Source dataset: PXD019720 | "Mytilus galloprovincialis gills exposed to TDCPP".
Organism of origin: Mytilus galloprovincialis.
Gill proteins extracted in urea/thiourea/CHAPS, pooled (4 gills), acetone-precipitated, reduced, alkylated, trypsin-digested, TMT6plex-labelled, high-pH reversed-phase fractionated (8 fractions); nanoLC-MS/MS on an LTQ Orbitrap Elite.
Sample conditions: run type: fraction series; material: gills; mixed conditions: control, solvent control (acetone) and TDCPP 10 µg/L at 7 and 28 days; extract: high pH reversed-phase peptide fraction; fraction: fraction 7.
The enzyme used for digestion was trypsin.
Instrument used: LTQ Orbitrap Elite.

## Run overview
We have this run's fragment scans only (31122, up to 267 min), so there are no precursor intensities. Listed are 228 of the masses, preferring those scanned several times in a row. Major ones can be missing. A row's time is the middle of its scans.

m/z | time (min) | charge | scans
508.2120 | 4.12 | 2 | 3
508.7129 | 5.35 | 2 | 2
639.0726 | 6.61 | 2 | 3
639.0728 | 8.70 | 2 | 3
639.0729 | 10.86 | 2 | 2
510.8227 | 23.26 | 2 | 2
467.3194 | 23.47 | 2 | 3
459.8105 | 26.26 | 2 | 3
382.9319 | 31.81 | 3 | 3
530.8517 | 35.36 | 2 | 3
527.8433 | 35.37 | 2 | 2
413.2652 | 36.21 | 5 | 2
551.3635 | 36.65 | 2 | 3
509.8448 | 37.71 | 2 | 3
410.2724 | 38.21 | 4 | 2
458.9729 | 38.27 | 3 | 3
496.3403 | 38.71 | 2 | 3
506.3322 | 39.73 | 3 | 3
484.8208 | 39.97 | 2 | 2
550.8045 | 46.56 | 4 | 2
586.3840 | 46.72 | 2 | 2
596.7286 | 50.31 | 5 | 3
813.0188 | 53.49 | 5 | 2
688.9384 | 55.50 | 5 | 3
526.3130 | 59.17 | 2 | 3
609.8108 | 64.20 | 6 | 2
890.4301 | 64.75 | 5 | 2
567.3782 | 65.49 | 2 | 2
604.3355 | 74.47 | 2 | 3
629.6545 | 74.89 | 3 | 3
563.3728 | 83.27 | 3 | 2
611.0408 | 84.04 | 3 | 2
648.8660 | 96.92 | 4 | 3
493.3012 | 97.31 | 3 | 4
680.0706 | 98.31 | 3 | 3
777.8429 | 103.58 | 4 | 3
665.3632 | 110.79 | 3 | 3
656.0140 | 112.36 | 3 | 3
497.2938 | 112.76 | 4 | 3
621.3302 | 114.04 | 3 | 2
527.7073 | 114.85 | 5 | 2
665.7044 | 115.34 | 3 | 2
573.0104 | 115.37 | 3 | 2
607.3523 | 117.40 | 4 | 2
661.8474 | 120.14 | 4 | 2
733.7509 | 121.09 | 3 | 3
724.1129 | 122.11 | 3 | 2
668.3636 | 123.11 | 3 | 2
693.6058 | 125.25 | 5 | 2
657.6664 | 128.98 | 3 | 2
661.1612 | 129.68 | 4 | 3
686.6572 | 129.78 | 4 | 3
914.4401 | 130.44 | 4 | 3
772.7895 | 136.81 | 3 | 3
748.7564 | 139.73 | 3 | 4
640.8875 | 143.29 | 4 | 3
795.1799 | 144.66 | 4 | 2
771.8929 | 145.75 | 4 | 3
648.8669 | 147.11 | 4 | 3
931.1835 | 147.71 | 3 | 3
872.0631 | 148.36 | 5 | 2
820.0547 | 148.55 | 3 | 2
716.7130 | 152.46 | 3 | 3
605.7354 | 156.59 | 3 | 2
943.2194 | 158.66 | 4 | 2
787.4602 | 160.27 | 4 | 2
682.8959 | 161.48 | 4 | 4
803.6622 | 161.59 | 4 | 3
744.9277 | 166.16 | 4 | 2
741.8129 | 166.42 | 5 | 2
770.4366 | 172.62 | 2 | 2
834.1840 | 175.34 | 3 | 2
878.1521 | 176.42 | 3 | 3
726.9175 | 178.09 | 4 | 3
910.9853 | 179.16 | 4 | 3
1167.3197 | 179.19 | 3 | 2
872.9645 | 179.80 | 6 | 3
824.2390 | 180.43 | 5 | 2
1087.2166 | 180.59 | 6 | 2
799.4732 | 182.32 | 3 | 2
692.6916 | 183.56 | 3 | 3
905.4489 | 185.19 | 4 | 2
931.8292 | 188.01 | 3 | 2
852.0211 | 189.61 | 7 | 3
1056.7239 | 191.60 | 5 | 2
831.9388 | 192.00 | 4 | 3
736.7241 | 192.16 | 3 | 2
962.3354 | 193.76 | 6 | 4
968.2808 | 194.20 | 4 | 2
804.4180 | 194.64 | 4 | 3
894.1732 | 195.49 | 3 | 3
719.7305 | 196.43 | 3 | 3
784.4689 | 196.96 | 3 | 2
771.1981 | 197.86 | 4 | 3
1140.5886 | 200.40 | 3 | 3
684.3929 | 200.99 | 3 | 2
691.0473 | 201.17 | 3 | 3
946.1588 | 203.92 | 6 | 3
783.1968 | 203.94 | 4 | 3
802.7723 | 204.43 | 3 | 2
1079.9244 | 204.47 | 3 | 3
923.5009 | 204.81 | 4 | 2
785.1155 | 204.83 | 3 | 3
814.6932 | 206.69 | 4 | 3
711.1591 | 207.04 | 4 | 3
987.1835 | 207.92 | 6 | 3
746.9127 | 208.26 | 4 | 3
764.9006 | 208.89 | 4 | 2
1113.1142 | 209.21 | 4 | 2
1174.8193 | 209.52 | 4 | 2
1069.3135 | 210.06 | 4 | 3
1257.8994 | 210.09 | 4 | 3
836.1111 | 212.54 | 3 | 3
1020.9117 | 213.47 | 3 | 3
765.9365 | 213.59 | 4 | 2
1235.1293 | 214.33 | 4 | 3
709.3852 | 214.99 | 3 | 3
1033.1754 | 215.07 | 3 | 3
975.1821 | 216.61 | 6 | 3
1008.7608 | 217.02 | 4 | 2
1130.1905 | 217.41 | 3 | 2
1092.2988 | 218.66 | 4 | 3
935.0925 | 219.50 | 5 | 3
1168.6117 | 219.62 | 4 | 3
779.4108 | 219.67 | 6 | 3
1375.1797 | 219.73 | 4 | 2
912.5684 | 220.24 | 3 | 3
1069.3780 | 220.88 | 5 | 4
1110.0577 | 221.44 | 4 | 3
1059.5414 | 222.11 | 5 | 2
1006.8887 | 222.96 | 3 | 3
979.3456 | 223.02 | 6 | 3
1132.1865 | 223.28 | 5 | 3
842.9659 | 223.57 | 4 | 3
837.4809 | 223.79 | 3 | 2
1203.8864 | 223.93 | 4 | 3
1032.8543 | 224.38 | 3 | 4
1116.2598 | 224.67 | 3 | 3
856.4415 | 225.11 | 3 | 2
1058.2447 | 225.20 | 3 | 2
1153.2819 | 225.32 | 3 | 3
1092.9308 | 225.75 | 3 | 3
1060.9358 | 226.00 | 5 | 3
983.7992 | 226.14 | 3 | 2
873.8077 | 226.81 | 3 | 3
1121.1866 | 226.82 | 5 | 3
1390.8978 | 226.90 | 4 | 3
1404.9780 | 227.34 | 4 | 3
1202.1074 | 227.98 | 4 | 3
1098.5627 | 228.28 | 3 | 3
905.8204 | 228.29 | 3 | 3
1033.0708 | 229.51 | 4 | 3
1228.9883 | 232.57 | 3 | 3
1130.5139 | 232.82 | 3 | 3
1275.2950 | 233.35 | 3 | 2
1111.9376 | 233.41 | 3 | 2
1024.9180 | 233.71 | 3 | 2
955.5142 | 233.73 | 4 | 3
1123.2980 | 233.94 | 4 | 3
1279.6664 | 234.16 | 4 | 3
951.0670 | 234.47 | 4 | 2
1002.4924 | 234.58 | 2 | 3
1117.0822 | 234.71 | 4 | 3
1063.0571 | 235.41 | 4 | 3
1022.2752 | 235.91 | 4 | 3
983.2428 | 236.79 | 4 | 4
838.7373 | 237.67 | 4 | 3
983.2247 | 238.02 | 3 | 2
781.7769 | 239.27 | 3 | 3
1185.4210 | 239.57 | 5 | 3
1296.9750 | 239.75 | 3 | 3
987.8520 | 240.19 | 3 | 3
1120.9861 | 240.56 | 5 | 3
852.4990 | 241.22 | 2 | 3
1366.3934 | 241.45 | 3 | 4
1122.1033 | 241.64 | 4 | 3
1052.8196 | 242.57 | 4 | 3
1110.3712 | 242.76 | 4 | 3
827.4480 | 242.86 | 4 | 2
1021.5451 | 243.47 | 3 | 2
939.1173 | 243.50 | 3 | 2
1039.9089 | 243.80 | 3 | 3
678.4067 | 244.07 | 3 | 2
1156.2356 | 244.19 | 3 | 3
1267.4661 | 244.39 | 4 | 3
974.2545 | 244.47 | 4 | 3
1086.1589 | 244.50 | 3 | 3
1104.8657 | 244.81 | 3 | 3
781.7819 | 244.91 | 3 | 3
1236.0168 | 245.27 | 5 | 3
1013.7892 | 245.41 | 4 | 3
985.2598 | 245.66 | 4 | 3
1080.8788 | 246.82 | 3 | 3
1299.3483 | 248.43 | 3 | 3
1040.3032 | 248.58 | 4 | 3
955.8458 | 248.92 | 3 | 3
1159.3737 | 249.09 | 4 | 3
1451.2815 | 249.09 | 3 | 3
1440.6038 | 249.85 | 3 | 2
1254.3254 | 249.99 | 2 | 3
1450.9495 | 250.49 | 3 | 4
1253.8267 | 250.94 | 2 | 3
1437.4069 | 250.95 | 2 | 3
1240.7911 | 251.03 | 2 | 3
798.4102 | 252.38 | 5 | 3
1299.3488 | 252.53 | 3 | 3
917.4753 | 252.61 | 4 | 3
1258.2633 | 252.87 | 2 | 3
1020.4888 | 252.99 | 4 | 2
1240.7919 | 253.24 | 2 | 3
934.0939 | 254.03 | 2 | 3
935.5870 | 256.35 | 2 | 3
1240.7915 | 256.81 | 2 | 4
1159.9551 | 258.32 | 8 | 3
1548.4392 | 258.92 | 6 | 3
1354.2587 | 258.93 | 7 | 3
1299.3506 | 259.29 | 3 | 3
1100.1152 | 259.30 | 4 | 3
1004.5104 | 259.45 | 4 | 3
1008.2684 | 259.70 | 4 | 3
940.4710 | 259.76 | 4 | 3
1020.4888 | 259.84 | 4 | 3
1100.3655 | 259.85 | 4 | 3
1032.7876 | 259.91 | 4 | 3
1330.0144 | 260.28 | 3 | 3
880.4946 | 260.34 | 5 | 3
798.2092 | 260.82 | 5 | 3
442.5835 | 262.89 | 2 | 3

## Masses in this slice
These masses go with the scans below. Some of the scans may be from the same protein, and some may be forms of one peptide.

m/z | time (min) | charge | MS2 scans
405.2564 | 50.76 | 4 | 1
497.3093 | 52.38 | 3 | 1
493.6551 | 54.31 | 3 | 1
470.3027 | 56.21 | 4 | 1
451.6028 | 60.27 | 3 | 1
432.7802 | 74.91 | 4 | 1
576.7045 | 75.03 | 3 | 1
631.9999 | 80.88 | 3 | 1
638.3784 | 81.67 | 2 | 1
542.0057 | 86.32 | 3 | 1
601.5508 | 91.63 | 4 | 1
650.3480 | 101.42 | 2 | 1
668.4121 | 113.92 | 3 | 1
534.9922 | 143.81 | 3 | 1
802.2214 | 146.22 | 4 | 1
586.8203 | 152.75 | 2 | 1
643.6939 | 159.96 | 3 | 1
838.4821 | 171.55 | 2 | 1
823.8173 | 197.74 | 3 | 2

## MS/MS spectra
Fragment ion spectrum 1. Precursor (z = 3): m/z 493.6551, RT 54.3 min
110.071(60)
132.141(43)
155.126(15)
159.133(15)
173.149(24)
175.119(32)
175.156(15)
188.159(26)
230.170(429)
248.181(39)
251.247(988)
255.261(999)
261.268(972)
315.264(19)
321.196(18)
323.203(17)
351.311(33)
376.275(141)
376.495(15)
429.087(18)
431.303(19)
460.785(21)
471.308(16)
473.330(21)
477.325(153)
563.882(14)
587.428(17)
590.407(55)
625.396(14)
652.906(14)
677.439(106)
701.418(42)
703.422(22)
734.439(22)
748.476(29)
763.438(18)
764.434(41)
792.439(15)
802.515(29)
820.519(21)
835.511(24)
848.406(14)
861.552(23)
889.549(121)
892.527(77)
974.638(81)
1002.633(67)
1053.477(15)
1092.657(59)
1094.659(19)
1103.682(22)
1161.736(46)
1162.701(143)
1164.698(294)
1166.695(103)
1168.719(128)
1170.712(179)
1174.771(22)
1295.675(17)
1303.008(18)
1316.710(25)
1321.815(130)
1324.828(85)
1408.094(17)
Leading candidate: (tmt)-K(tmt)GSASITK(tmt) (fairly confident)
Protein: Cilia-and flagella-associated protein 96 (MGAL_10B017616, A0A8B6EGF0)
Ions assigned: cleaved tag 230.170 | y1 376.275 | y2 477.325 | b1 587.428 | y3 590.407 | y4 677.439 | y5 748.476 | b4 802.515 | y6 835.511 | a5 861.552 | b5 889.549 | y7 892.527 | a6 974.638 | b6 1002.633 | b7 1103.682

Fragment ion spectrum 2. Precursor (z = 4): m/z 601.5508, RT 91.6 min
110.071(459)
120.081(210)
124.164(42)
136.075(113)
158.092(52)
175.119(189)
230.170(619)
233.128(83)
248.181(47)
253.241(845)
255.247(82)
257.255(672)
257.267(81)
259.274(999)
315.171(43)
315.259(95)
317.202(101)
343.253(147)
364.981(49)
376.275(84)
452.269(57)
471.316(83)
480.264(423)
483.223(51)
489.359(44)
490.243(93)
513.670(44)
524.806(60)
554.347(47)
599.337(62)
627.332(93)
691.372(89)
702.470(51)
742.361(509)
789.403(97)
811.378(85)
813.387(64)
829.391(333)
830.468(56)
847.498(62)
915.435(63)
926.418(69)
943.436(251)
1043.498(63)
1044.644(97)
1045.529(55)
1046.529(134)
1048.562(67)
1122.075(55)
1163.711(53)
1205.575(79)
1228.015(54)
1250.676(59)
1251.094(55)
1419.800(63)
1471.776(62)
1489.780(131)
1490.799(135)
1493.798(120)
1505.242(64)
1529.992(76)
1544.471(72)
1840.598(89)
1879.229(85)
Leading candidate: (tmt)-SYFDSNPYHTDK(tmt)PMSR (confident)
Protein: Cilia-and flagella-associated protein 96 (MGAL_10B017616, A0A8B6EGF0)
Ions assigned: imm. H 110.071 | imm. F 120.081 | imm. Y 136.075 | y1-NH3 158.092 | y1 175.119 | cleaved tag 230.170 | b1 317.202 | a2 452.269 | b2 480.264 | y4 490.243 | a3 599.337 | b3 627.332 | b4 742.361 | b5-H2O 811.378 | b5 829.391 | y5-NH3 830.468 | y5 847.498 | a6 915.435 | b6 943.436

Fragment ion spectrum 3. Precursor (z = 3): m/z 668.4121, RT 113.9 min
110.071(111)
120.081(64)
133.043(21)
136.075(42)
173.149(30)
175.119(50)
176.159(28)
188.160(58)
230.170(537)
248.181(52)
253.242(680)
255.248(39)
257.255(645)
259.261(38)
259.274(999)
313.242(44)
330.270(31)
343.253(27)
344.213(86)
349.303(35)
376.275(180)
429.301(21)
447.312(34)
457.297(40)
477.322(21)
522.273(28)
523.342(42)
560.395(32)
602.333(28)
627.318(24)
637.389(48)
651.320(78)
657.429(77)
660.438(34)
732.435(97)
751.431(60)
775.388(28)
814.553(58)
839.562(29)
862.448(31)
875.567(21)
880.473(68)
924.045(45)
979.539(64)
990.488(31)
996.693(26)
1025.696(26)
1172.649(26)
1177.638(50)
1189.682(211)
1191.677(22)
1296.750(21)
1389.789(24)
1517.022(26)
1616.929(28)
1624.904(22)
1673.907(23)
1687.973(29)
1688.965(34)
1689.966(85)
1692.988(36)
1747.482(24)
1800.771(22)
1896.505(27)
Leading candidate: (tmt)-NIK(tmt)PIVENNFK(tmt) (confident)
Protein: Aprataxin and PNK-like factor PBZ domain-containing protein (MGAL_10B039129, A0A8B6FHH6)
Ions assigned: imm. F 120.081 | cleaved tag 230.170 | b1 344.213 | y1 376.275 | a2 429.301 | b2 457.297 | y2 523.342 | y3 637.389 | b9-NH3^2 732.435 | y4 751.431 | b3 814.553 | y5 880.473 | y6 979.539 | y8-NH3 1172.649 | y8 1189.682

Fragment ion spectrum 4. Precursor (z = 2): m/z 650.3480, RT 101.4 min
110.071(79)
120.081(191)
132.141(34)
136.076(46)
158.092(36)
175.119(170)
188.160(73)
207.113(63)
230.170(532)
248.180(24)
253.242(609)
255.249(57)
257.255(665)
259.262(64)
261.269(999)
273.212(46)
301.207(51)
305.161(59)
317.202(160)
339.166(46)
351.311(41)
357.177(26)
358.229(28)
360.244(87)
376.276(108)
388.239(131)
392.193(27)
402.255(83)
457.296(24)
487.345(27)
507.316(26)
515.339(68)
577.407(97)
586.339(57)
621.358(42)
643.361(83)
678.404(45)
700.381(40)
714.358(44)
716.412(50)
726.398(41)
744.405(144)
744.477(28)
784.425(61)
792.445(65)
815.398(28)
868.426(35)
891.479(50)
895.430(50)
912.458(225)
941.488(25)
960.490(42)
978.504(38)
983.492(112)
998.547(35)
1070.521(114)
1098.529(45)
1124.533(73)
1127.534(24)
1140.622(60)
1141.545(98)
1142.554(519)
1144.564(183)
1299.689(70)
Leading candidate: (tmt)-SAPTGTFSFR (confident)
Protein: Protocadherin Fat 4 (MGAL_10B050667, A0A8B6C553)
Ions assigned: imm. F 120.081 | y1-NH3 158.092 | y1 175.119 | cleaved tag 230.170 | y2-NH3 305.161 | b1 317.202 | internal-PTGT 357.177 | a2 360.244 | b2 388.239 | y3-NH3 392.193 | a3 457.296 | b4 586.339 | b5 643.361 | y6 714.358 | a6 716.412 | b6-H2O 726.398 | b6 744.405 | y7 815.398 | b7 891.479 | y8-NH3 895.430 | y8 912.458 | b8-H2O 960.490 | b8 978.504 | y9 983.492 | precursor 1299.689
Another precursor seems to contribute: (tmt)-ATLYNMK(tmt), 2+, precursor 649.88. Ions: y1 376.276 | b2 402.255 | y2 507.316 | b3 515.339 | y3 621.358 | b4 678.404 | y4 784.425 | b5 792.445 | y6 998.547

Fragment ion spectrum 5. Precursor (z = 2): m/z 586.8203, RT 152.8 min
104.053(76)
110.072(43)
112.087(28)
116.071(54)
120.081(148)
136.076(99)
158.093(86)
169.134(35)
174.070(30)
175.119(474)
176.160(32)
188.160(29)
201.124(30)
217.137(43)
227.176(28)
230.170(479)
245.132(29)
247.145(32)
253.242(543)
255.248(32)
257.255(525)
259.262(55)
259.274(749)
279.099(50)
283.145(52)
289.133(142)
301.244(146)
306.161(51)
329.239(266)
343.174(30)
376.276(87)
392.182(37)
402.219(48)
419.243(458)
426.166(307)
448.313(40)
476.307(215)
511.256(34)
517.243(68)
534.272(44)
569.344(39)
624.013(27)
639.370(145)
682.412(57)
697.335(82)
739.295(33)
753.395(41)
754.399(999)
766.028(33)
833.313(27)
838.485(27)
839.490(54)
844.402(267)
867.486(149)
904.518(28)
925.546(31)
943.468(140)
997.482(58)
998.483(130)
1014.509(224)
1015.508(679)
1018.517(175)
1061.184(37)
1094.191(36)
Leading candidate: (tmt)-VFYDLMR (confident)
Protein: small monomeric GTPase (MGAL_10B004323, A0A8B6BKG8)
Ions assigned: imm. M 104.053 | imm. R-NH3 112.087 | imm. F 120.081 | imm. Y 136.076 | y1-NH3 158.093 | y1 175.119 | internal-LM-CO 217.137 | cleaved tag 230.170 | internal-LM 245.132 | internal-YD 279.099 | y2-NH3 289.133 | a1 301.244 | y2 306.161 | b1 329.239 | internal-YDL 392.182 | y3-NH3 402.219 | y3 419.243 | internal-FYD 426.166 | a2 448.313 | b2 476.307 | y4-NH3 517.243 | y4 534.272 | b3 639.370 | y5 697.335 | b4 754.399 | a5 839.490 | y6 844.402 | b5 867.486

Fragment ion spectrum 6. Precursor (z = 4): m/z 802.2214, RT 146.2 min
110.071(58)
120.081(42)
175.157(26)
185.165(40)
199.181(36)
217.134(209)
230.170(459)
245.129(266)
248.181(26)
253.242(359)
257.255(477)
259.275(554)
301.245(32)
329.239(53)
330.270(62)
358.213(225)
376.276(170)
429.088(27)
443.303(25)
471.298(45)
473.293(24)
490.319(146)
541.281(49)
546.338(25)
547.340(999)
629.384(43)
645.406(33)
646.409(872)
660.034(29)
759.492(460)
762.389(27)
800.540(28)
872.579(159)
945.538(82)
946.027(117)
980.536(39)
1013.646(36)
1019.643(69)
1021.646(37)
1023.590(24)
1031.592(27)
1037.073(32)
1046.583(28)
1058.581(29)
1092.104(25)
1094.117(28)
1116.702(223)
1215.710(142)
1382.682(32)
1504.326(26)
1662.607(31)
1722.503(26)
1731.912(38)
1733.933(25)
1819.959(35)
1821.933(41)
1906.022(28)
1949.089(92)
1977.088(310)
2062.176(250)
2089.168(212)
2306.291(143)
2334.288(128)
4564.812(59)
Leading candidate: (tmt)-VK(tmt)NVNSDK(tmt)SDDSIPFLLVGNK(tmt) (confident)
Protein: small monomeric GTPase (MGAL_10B004323, A0A8B6BKG8)
Ions assigned: imm. F 120.081 | internal-PF-CO 217.134 | cleaved tag 230.170 | internal-PF 245.129 | a1 301.245 | b1 329.239 | internal-IPF 358.213 | y1 376.276 | internal-IPFL 471.298 | y2-NH3 473.293 | y2 490.319 | y3 547.340 | y4-NH3 629.384 | y4 646.409 | y5 759.492 | b3 800.540 | y6 872.579 | b11^2 945.538 | b12-NH3^2 980.536 | b5 1013.646 | y7 1019.643 | b13-NH3^2 1037.073 | b14^2 1094.117 | y8 1116.702 | b7 1215.710 | a12 1949.089 | b12 1977.088 | y15-NH3 2089.168 | a15 2306.291 | b15 2334.288

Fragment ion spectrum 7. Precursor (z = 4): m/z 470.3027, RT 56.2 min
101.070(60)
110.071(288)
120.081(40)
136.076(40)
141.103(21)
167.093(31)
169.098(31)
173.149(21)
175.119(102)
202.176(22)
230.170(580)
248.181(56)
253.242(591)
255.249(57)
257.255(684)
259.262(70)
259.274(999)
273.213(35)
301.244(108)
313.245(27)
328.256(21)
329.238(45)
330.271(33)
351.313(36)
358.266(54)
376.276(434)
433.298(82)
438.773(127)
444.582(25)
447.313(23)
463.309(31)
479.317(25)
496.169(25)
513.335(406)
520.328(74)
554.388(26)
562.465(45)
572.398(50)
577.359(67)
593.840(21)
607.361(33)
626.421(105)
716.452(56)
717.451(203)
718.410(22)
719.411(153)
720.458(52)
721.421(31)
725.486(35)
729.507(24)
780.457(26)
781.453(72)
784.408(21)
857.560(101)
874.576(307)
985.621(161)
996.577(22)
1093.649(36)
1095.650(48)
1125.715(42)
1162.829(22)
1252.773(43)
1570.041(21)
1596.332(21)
Leading candidate: (tmt)-AK(tmt)AQQPAVIHK(tmt) (confident)
Protein: small monomeric GTPase (MGAL_10B004323, A0A8B6BKG8)
Ions assigned: imm. Q 101.070 | imm. H 110.071 | cleaved tag 230.170 | a1 273.213 | y1-H2O 358.266 | y1 376.276 | y2 513.335 | b7^2 577.359 | y3 626.421 | y4 725.486 | b3 729.507 | b4 857.560 | b5 985.621 | b8 1252.773

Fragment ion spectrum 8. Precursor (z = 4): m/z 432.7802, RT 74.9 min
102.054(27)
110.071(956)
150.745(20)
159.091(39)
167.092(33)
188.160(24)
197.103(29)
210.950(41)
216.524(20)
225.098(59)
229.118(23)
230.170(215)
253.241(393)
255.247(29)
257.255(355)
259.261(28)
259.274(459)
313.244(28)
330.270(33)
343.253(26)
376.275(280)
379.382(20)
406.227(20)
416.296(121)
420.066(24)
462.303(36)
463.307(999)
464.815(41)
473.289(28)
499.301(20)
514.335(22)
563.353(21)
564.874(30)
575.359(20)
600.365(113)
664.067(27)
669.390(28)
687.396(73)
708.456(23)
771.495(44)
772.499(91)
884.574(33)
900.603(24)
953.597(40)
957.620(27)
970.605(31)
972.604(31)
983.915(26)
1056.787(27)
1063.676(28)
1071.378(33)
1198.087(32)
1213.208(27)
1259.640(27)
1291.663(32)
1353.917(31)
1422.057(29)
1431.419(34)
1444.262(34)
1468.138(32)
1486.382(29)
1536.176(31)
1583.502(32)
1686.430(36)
Leading candidate: (tmt)-LK(tmt)VELSHSK(tmt) (confident)
Protein: RNA-binding protein 4 (MGAL_10B054948, A0A8B6F942)
Ions assigned: imm. E 102.054 | imm. H 110.071 | internal-SH-CO 197.103 | internal-SH 225.098 | internal-VE 229.118 | cleaved tag 230.170 | b1 343.253 | y1 376.275 | y2 463.307 | b4^2 464.815 | b6^2 564.874 | y3 600.365 | y4-H2O 669.390 | y4 687.396

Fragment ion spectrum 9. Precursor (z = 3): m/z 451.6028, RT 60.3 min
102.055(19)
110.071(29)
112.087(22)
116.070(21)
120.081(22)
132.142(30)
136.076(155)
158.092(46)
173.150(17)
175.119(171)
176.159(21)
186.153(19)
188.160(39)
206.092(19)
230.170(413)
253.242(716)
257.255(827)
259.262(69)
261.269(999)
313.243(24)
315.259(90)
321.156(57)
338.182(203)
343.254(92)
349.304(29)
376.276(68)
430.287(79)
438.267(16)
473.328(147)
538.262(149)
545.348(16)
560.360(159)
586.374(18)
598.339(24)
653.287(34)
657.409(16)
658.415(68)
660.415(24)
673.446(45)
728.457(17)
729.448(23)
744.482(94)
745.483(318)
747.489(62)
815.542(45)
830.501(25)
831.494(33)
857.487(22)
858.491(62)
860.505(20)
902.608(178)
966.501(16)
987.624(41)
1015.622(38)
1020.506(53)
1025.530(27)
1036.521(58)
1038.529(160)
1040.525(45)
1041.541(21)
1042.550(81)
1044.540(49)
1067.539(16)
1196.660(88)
Leading candidate: (tmt)-LK(tmt)DAEYR (leaning)
Protein: a variant or close relative of Tropomyosin (P91958), if the peptide is right
Ions assigned: imm. E 102.055 | imm. R-NH3 112.087 | imm. Y 136.076 | y1-NH3 158.092 | y1 175.119 | cleaved tag 230.170 | a1 315.259 | y2-NH3 321.156 | y2 338.182 | b1 343.254 | y4 538.262 | y5 653.287 | b3 815.542 | a5 987.624 | b5 1015.622

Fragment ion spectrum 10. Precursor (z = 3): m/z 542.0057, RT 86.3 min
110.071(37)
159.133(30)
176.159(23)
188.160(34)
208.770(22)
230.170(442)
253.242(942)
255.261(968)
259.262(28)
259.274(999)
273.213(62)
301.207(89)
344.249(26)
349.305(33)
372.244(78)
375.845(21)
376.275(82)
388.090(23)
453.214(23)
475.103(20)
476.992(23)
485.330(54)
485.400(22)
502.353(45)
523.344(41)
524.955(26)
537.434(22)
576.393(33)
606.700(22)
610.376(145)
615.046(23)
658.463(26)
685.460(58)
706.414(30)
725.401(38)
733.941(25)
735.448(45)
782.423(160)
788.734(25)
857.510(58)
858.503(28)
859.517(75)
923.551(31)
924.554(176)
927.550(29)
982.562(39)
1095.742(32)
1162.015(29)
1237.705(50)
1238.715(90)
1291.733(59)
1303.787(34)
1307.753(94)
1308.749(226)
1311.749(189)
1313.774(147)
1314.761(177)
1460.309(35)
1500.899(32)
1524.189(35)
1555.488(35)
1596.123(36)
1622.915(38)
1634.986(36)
Leading candidate: (tmt)-AALK(tmt)GDSFK(tmt) (fairly confident)
Protein: Cilia-and flagella-associated protein 96 (MGAL_10B017616, A0A8B6EGF0)
Ions assigned: cleaved tag 230.170 | a1 273.213 | b1 301.207 | a2 344.249 | b2 372.244 | y1 376.275 | b3 485.330 | y2 523.344 | y3 610.376 | y4 725.401 | y5 782.423

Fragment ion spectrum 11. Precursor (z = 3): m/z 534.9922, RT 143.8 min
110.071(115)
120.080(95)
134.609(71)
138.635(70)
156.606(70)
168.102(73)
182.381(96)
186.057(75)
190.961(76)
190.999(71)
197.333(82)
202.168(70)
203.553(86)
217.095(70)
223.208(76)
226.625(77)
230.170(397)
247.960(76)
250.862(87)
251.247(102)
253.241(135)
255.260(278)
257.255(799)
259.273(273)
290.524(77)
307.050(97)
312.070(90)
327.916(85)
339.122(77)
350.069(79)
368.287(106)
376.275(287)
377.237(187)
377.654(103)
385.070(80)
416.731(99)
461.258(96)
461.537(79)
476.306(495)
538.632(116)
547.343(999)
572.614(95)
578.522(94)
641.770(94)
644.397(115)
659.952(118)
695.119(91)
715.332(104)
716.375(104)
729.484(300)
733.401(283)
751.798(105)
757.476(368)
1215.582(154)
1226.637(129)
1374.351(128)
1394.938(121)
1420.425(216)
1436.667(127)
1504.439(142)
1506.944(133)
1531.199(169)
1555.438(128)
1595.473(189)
Leading candidate: (tmt)-FVAPILDNQK(tmt) (confident)
Protein: Uncharacterized protein (MGAL_10B051894, A0A8B6G9P2)
Ions assigned: imm. F 120.080 | cleaved tag 230.170 | y1 376.275 | b1 377.237 | b2 476.306 | b3 547.343 | b4 644.397 | y4-NH3 716.375 | a5 729.484 | y4 733.401 | b5 757.476

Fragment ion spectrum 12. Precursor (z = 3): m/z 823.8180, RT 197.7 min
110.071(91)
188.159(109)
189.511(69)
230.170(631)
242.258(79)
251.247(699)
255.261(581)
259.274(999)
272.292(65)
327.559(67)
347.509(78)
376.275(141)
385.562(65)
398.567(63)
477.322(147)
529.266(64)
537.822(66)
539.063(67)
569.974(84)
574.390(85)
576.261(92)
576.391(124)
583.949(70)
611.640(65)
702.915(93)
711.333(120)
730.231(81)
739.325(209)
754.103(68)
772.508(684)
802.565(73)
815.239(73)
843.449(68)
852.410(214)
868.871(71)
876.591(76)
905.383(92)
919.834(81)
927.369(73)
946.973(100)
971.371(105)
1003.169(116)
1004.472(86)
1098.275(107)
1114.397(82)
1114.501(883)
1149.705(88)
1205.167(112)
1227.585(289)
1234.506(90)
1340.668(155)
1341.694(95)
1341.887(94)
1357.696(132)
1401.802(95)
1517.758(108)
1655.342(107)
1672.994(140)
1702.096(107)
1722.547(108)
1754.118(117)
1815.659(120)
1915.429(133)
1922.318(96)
Leading candidate: (tmt)-GC(cam)EYLFDLLK(tmt)PVVTK(tmt) (confident)
Protein: SGNH hydrolase-type esterase domain-containing protein (MGAL_10B078216, A0A8B6DEM6)
Ions assigned: cleaved tag 230.170 | y1 376.275 | y2 477.322 | b3 576.261 | y3 576.391 | a4 711.333 | b4 739.325 | y5 772.508 | b5 852.410 | b7 1114.501 | b8 1227.585 | b9 1340.668

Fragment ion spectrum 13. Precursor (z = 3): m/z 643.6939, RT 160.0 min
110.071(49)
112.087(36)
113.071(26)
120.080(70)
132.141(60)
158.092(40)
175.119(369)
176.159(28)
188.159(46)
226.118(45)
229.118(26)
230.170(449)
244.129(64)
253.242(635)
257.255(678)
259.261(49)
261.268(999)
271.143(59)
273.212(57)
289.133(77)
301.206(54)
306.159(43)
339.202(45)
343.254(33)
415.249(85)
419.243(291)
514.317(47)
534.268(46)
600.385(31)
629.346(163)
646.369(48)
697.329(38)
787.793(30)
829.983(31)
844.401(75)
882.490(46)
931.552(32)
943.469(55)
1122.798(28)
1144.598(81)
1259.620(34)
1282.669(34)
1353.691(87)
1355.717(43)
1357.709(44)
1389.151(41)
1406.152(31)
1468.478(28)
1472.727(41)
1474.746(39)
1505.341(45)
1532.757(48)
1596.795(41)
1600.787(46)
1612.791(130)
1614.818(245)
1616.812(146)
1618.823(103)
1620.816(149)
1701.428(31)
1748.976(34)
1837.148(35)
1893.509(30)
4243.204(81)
Relative to scan 5, the neutral mass is about 756.43 Da heavier. Shared peaks include that scan's y1, y2, y3, y4, y5 and y6.
Leading candidate: (tmt)-ANVDK(tmt)VFYDLMR (confident)
Protein: small monomeric GTPase (MGAL_10B004323, A0A8B6BKG8)
Ions assigned: imm. R-NH3 112.087 | imm. F 120.080 | y1-NH3 158.092 | y1 175.119 | cleaved tag 230.170 | a1 273.212 | y2-NH3 289.133 | b1 301.206 | y2 306.159 | b2 415.249 | y3 419.243 | b3 514.317 | y4 534.268 | b4 629.346 | y5 697.329 | y6 844.401 | y7 943.469

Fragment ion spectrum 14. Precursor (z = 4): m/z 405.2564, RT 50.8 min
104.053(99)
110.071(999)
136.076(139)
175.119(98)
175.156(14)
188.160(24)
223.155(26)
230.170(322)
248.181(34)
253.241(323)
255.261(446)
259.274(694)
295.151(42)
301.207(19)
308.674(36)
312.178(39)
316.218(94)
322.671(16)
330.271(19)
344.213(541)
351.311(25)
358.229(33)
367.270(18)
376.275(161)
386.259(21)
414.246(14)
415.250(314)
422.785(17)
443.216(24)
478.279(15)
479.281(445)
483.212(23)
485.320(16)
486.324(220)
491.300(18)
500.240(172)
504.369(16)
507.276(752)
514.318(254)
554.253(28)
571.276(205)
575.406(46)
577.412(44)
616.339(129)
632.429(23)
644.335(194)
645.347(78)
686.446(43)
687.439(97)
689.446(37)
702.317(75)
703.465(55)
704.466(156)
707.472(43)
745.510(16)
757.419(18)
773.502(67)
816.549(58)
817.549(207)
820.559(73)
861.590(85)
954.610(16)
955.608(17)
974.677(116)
Leading candidate: (tmt)-NYHIQK(tmt)K(tmt) (confident)
Protein: Large subunit ribosomal protein L37e (MGAL_10B070291, A0A8B6BGD5)
Ions assigned: imm. H 110.071 | imm. Y 136.076 | cleaved tag 230.170 | a1 316.218 | b3^2 322.671 | b1 344.213 | y2^2 367.270 | y1 376.275 | y3-NH3^2 422.785 | a2 479.281 | internal-QK(tmt) 486.324 | b2 507.276 | a3 616.339 | b3 644.335 | b4 757.419 | y3 861.590 | y4 974.677
Another precursor seems to contribute: (tmt)-AGGVMAGMHR, 3+, precursor 405.88. Ions: y1 175.119 | y2 312.178 | b2 358.229 | b3 415.250 | y3 443.216 | y4 500.240 | b4 514.318 | y5 571.276 | y6 702.317

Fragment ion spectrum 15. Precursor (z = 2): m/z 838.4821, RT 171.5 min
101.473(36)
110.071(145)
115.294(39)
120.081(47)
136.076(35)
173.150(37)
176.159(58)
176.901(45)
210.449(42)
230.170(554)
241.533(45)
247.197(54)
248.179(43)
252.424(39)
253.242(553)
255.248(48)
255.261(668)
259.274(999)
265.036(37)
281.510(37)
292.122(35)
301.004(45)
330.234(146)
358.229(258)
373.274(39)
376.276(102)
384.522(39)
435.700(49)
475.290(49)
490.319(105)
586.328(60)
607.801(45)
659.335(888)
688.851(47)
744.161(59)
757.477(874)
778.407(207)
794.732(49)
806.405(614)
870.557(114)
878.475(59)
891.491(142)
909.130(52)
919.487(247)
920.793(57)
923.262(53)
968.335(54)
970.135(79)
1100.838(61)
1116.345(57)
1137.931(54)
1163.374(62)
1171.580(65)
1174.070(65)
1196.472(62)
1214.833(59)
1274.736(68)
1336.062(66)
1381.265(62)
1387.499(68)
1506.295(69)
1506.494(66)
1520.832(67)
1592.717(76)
Leading candidate: (tmt)-QWDFIPGINK(tmt) (confident)
Protein: D-arabinono-1,4-lactone oxidase C-terminal domain-containing protein (MGAL_10B079967, A0A8B6GYD2)
Ions assigned: imm. F 120.081 | cleaved tag 230.170 | a1 330.234 | b1 358.229 | y1 376.276 | y2 490.319 | b3 659.335 | y5 757.477 | a4 778.407 | b4 806.405 | y6 870.557 | a5 891.491 | b5 919.487

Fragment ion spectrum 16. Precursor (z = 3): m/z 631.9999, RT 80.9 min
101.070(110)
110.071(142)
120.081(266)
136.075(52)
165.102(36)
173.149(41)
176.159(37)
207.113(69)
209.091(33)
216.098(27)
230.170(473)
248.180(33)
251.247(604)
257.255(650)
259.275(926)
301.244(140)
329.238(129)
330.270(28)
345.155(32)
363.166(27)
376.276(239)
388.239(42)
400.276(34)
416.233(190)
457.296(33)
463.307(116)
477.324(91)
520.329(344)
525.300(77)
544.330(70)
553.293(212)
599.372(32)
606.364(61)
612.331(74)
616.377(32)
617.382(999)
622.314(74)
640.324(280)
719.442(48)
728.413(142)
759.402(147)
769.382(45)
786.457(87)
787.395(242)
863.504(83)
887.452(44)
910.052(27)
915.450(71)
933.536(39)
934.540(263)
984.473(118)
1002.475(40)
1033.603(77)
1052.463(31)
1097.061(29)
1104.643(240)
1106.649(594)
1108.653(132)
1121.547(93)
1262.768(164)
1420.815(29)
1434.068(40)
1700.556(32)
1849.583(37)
Leading candidate: (tmt)-GEHSFQSFQPGSK(tmt) (confident)
Protein: Heat shock 70 kDa protein 12A (MGAL_10B010042, A0A8B6BF19)
Ions assigned: imm. Q 101.070 | imm. H 110.071 | imm. F 120.081 | cleaved tag 230.170 | internal-SFQ-H2O 345.155 | internal-SFQ 363.166 | y1 376.276 | a2 388.239 | b2 416.233 | y2 463.307 | y3 520.329 | a3 525.300 | b3 553.293 | y4-H2O 599.372 | a4 612.331 | y4 617.382 | b4-H2O 622.314 | b4 640.324 | y5-NH3 728.413 | a5 759.402 | b5-H2O 769.382 | b5 787.395 | a6 887.452 | b6 915.450 | b7-H2O 984.473 | b7 1002.475

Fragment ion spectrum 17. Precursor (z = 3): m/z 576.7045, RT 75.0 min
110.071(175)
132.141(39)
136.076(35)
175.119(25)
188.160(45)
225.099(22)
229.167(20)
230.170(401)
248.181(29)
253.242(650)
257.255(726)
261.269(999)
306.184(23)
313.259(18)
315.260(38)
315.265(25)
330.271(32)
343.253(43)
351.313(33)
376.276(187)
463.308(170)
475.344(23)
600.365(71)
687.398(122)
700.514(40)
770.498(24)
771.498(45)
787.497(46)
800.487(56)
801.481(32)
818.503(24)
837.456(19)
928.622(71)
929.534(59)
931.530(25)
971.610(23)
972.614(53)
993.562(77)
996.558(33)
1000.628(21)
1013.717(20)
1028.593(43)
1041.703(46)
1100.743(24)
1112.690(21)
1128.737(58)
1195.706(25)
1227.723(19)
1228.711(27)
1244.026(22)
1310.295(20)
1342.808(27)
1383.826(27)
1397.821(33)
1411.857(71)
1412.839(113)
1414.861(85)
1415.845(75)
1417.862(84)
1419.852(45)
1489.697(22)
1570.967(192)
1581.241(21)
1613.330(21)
The same neutral mass as scan 8, at another charge and at about the same time. Shared peaks include that scan's b1, y1, y2, y3 and y4.
Leading candidate: (tmt)-LK(tmt)VELSHSK(tmt) (confident)
Protein: RNA-binding protein 4 (MGAL_10B054948, A0A8B6F942)
Ions assigned: imm. H 110.071 | cleaved tag 230.170 | a1 315.260 | b1 343.253 | y1 376.276 | y2 463.308 | y3 600.365 | y4 687.398 | b2 700.514 | y5 800.487 | b4 928.622 | y6 929.534 | a5 1013.717 | y7 1028.593 | b5 1041.703 | a6 1100.743 | b6 1128.737

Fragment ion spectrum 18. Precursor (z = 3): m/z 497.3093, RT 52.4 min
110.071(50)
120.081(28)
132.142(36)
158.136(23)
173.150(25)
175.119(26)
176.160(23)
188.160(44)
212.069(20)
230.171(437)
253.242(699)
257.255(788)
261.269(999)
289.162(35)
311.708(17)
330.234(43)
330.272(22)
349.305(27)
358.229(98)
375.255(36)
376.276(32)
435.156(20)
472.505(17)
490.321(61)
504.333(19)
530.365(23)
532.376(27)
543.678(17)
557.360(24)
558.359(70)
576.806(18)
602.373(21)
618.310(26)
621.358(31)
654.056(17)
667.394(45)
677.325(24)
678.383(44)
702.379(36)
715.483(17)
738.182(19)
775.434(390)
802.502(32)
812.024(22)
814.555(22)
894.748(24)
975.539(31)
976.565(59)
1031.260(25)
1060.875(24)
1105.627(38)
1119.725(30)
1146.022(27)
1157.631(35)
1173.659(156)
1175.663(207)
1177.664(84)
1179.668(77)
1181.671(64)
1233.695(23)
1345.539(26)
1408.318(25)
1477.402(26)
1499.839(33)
Leading candidate: (tmt)-QK(tmt)PGMGGK(tmt) (fairly confident)
Protein: RNA-binding protein 4 (MGAL_10B054948, A0A8B6F942)
Ions assigned: cleaved tag 230.171 | a1 330.234 | b1 358.229 | y1 376.276 | y3 490.321 | y4 621.358 | y5 678.383 | b2 715.483 | y6 775.434

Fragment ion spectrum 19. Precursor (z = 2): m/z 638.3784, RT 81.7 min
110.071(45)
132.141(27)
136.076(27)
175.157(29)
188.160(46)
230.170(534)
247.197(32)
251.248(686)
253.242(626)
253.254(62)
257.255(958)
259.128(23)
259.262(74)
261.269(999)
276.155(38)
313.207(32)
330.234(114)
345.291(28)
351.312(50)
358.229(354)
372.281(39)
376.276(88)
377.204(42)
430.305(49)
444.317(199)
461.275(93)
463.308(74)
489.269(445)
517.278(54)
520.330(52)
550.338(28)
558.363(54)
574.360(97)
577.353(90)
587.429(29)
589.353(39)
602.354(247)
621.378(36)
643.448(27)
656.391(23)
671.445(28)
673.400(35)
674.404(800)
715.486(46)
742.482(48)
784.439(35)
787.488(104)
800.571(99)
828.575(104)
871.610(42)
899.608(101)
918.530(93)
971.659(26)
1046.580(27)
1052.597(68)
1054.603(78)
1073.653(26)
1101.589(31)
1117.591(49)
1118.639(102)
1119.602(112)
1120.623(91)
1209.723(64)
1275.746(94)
Leading candidate: (tmt)-QMLPGGSK(tmt) (confident)
Protein: Cilia-and flagella-associated protein 96 (MGAL_10B017616, A0A8B6EGF0)
Ions assigned: cleaved tag 230.170 | a1 330.234 | b1 358.229 | y1 376.276 | a2 461.275 | y2 463.308 | b2 489.269 | y3 520.330 | a3 574.360 | y4 577.353 | b3 602.354 | y5-H2O 656.391 | y5 674.404 | y6 787.488 | y7 918.530 | precursor 1275.746

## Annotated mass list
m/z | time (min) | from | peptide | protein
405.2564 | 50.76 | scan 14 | (tmt)-NYHIQK(tmt)K(tmt) | Large subunit ribosomal protein L37e (A0A8B6BGD5)
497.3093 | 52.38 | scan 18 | (tmt)-QK(tmt)PGMGGK(tmt) | RNA-binding protein 4 (A0A8B6F942)
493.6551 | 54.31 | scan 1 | (tmt)-K(tmt)GSASITK(tmt) | Cilia-and flagella-associated protein 96 (A0A8B6EGF0)
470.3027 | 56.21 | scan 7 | (tmt)-AK(tmt)AQQPAVIHK(tmt) | small monomeric GTPase (A0A8B6BKG8)
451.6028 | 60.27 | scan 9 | (tmt)-LK(tmt)DAEYR (uncertain) | a variant or close relative of Tropomyosin (P91958), if the peptide is right
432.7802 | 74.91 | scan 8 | (tmt)-LK(tmt)VELSHSK(tmt) | RNA-binding protein 4 (A0A8B6F942)
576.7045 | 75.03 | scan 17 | (tmt)-LK(tmt)VELSHSK(tmt) | RNA-binding protein 4 (A0A8B6F942)
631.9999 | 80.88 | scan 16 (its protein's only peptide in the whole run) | (tmt)-GEHSFQSFQPGSK(tmt) | Heat shock 70 kDa protein 12A (A0A8B6BF19) (rests on one peptide)
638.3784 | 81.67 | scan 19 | (tmt)-QMLPGGSK(tmt) | Cilia-and flagella-associated protein 96 (A0A8B6EGF0)
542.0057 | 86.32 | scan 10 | (tmt)-AALK(tmt)GDSFK(tmt) | Cilia-and flagella-associated protein 96 (A0A8B6EGF0)
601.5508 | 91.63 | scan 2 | (tmt)-SYFDSNPYHTDK(tmt)PMSR | Cilia-and flagella-associated protein 96 (A0A8B6EGF0)
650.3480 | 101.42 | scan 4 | (tmt)-SAPTGTFSFR | Protocadherin Fat 4 (A0A8B6C553)
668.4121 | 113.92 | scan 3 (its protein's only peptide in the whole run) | (tmt)-NIK(tmt)PIVENNFK(tmt) | Aprataxin and PNK-like factor PBZ domain-containing protein (A0A8B6FHH6) (rests on one peptide)
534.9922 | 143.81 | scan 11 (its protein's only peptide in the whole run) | (tmt)-FVAPILDNQK(tmt) | Uncharacterized protein (A0A8B6G9P2) (rests on one peptide)
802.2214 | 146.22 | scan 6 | (tmt)-VK(tmt)NVNSDK(tmt)SDDSIPFLLVGNK(tmt) | small monomeric GTPase (A0A8B6BKG8)
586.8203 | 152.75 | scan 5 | (tmt)-VFYDLMR | small monomeric GTPase (A0A8B6BKG8)
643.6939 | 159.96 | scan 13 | (tmt)-ANVDK(tmt)VFYDLMR | small monomeric GTPase (A0A8B6BKG8)
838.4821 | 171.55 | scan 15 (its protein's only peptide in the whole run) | (tmt)-QWDFIPGINK(tmt) | D-arabinono-1,4-lactone oxidase C-terminal domain-containing protein (A0A8B6GYD2) (rests on one peptide)
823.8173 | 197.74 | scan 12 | (tmt)-GC(cam)EYLFDLLK(tmt)PVVTK(tmt) | SGNH hydrolase-type esterase domain-containing protein (A0A8B6DEM6)

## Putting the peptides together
- Scans 1, 2, 10 and 19: 4 peptides of Cilia-and flagella-associated protein 96 (MGAL_10B017616, A0A8B6EGF0). These scans cover residues 43-50, 185-193 and 200-223 of its 311 residues.
- Scans 5, 6, 7 and 13: 4 peptides of small monomeric GTPase (MGAL_10B004323, A0A8B6BKG8). These scans cover residues 4-14, 112-132 and 166-177 of its 207 residues.
- Scans 8, 17 and 18: 2 peptides of RNA-binding protein 4 (MGAL_10B054948, A0A8B6F942). These scans cover residues 77-85 and 88-95 of its 255 residues.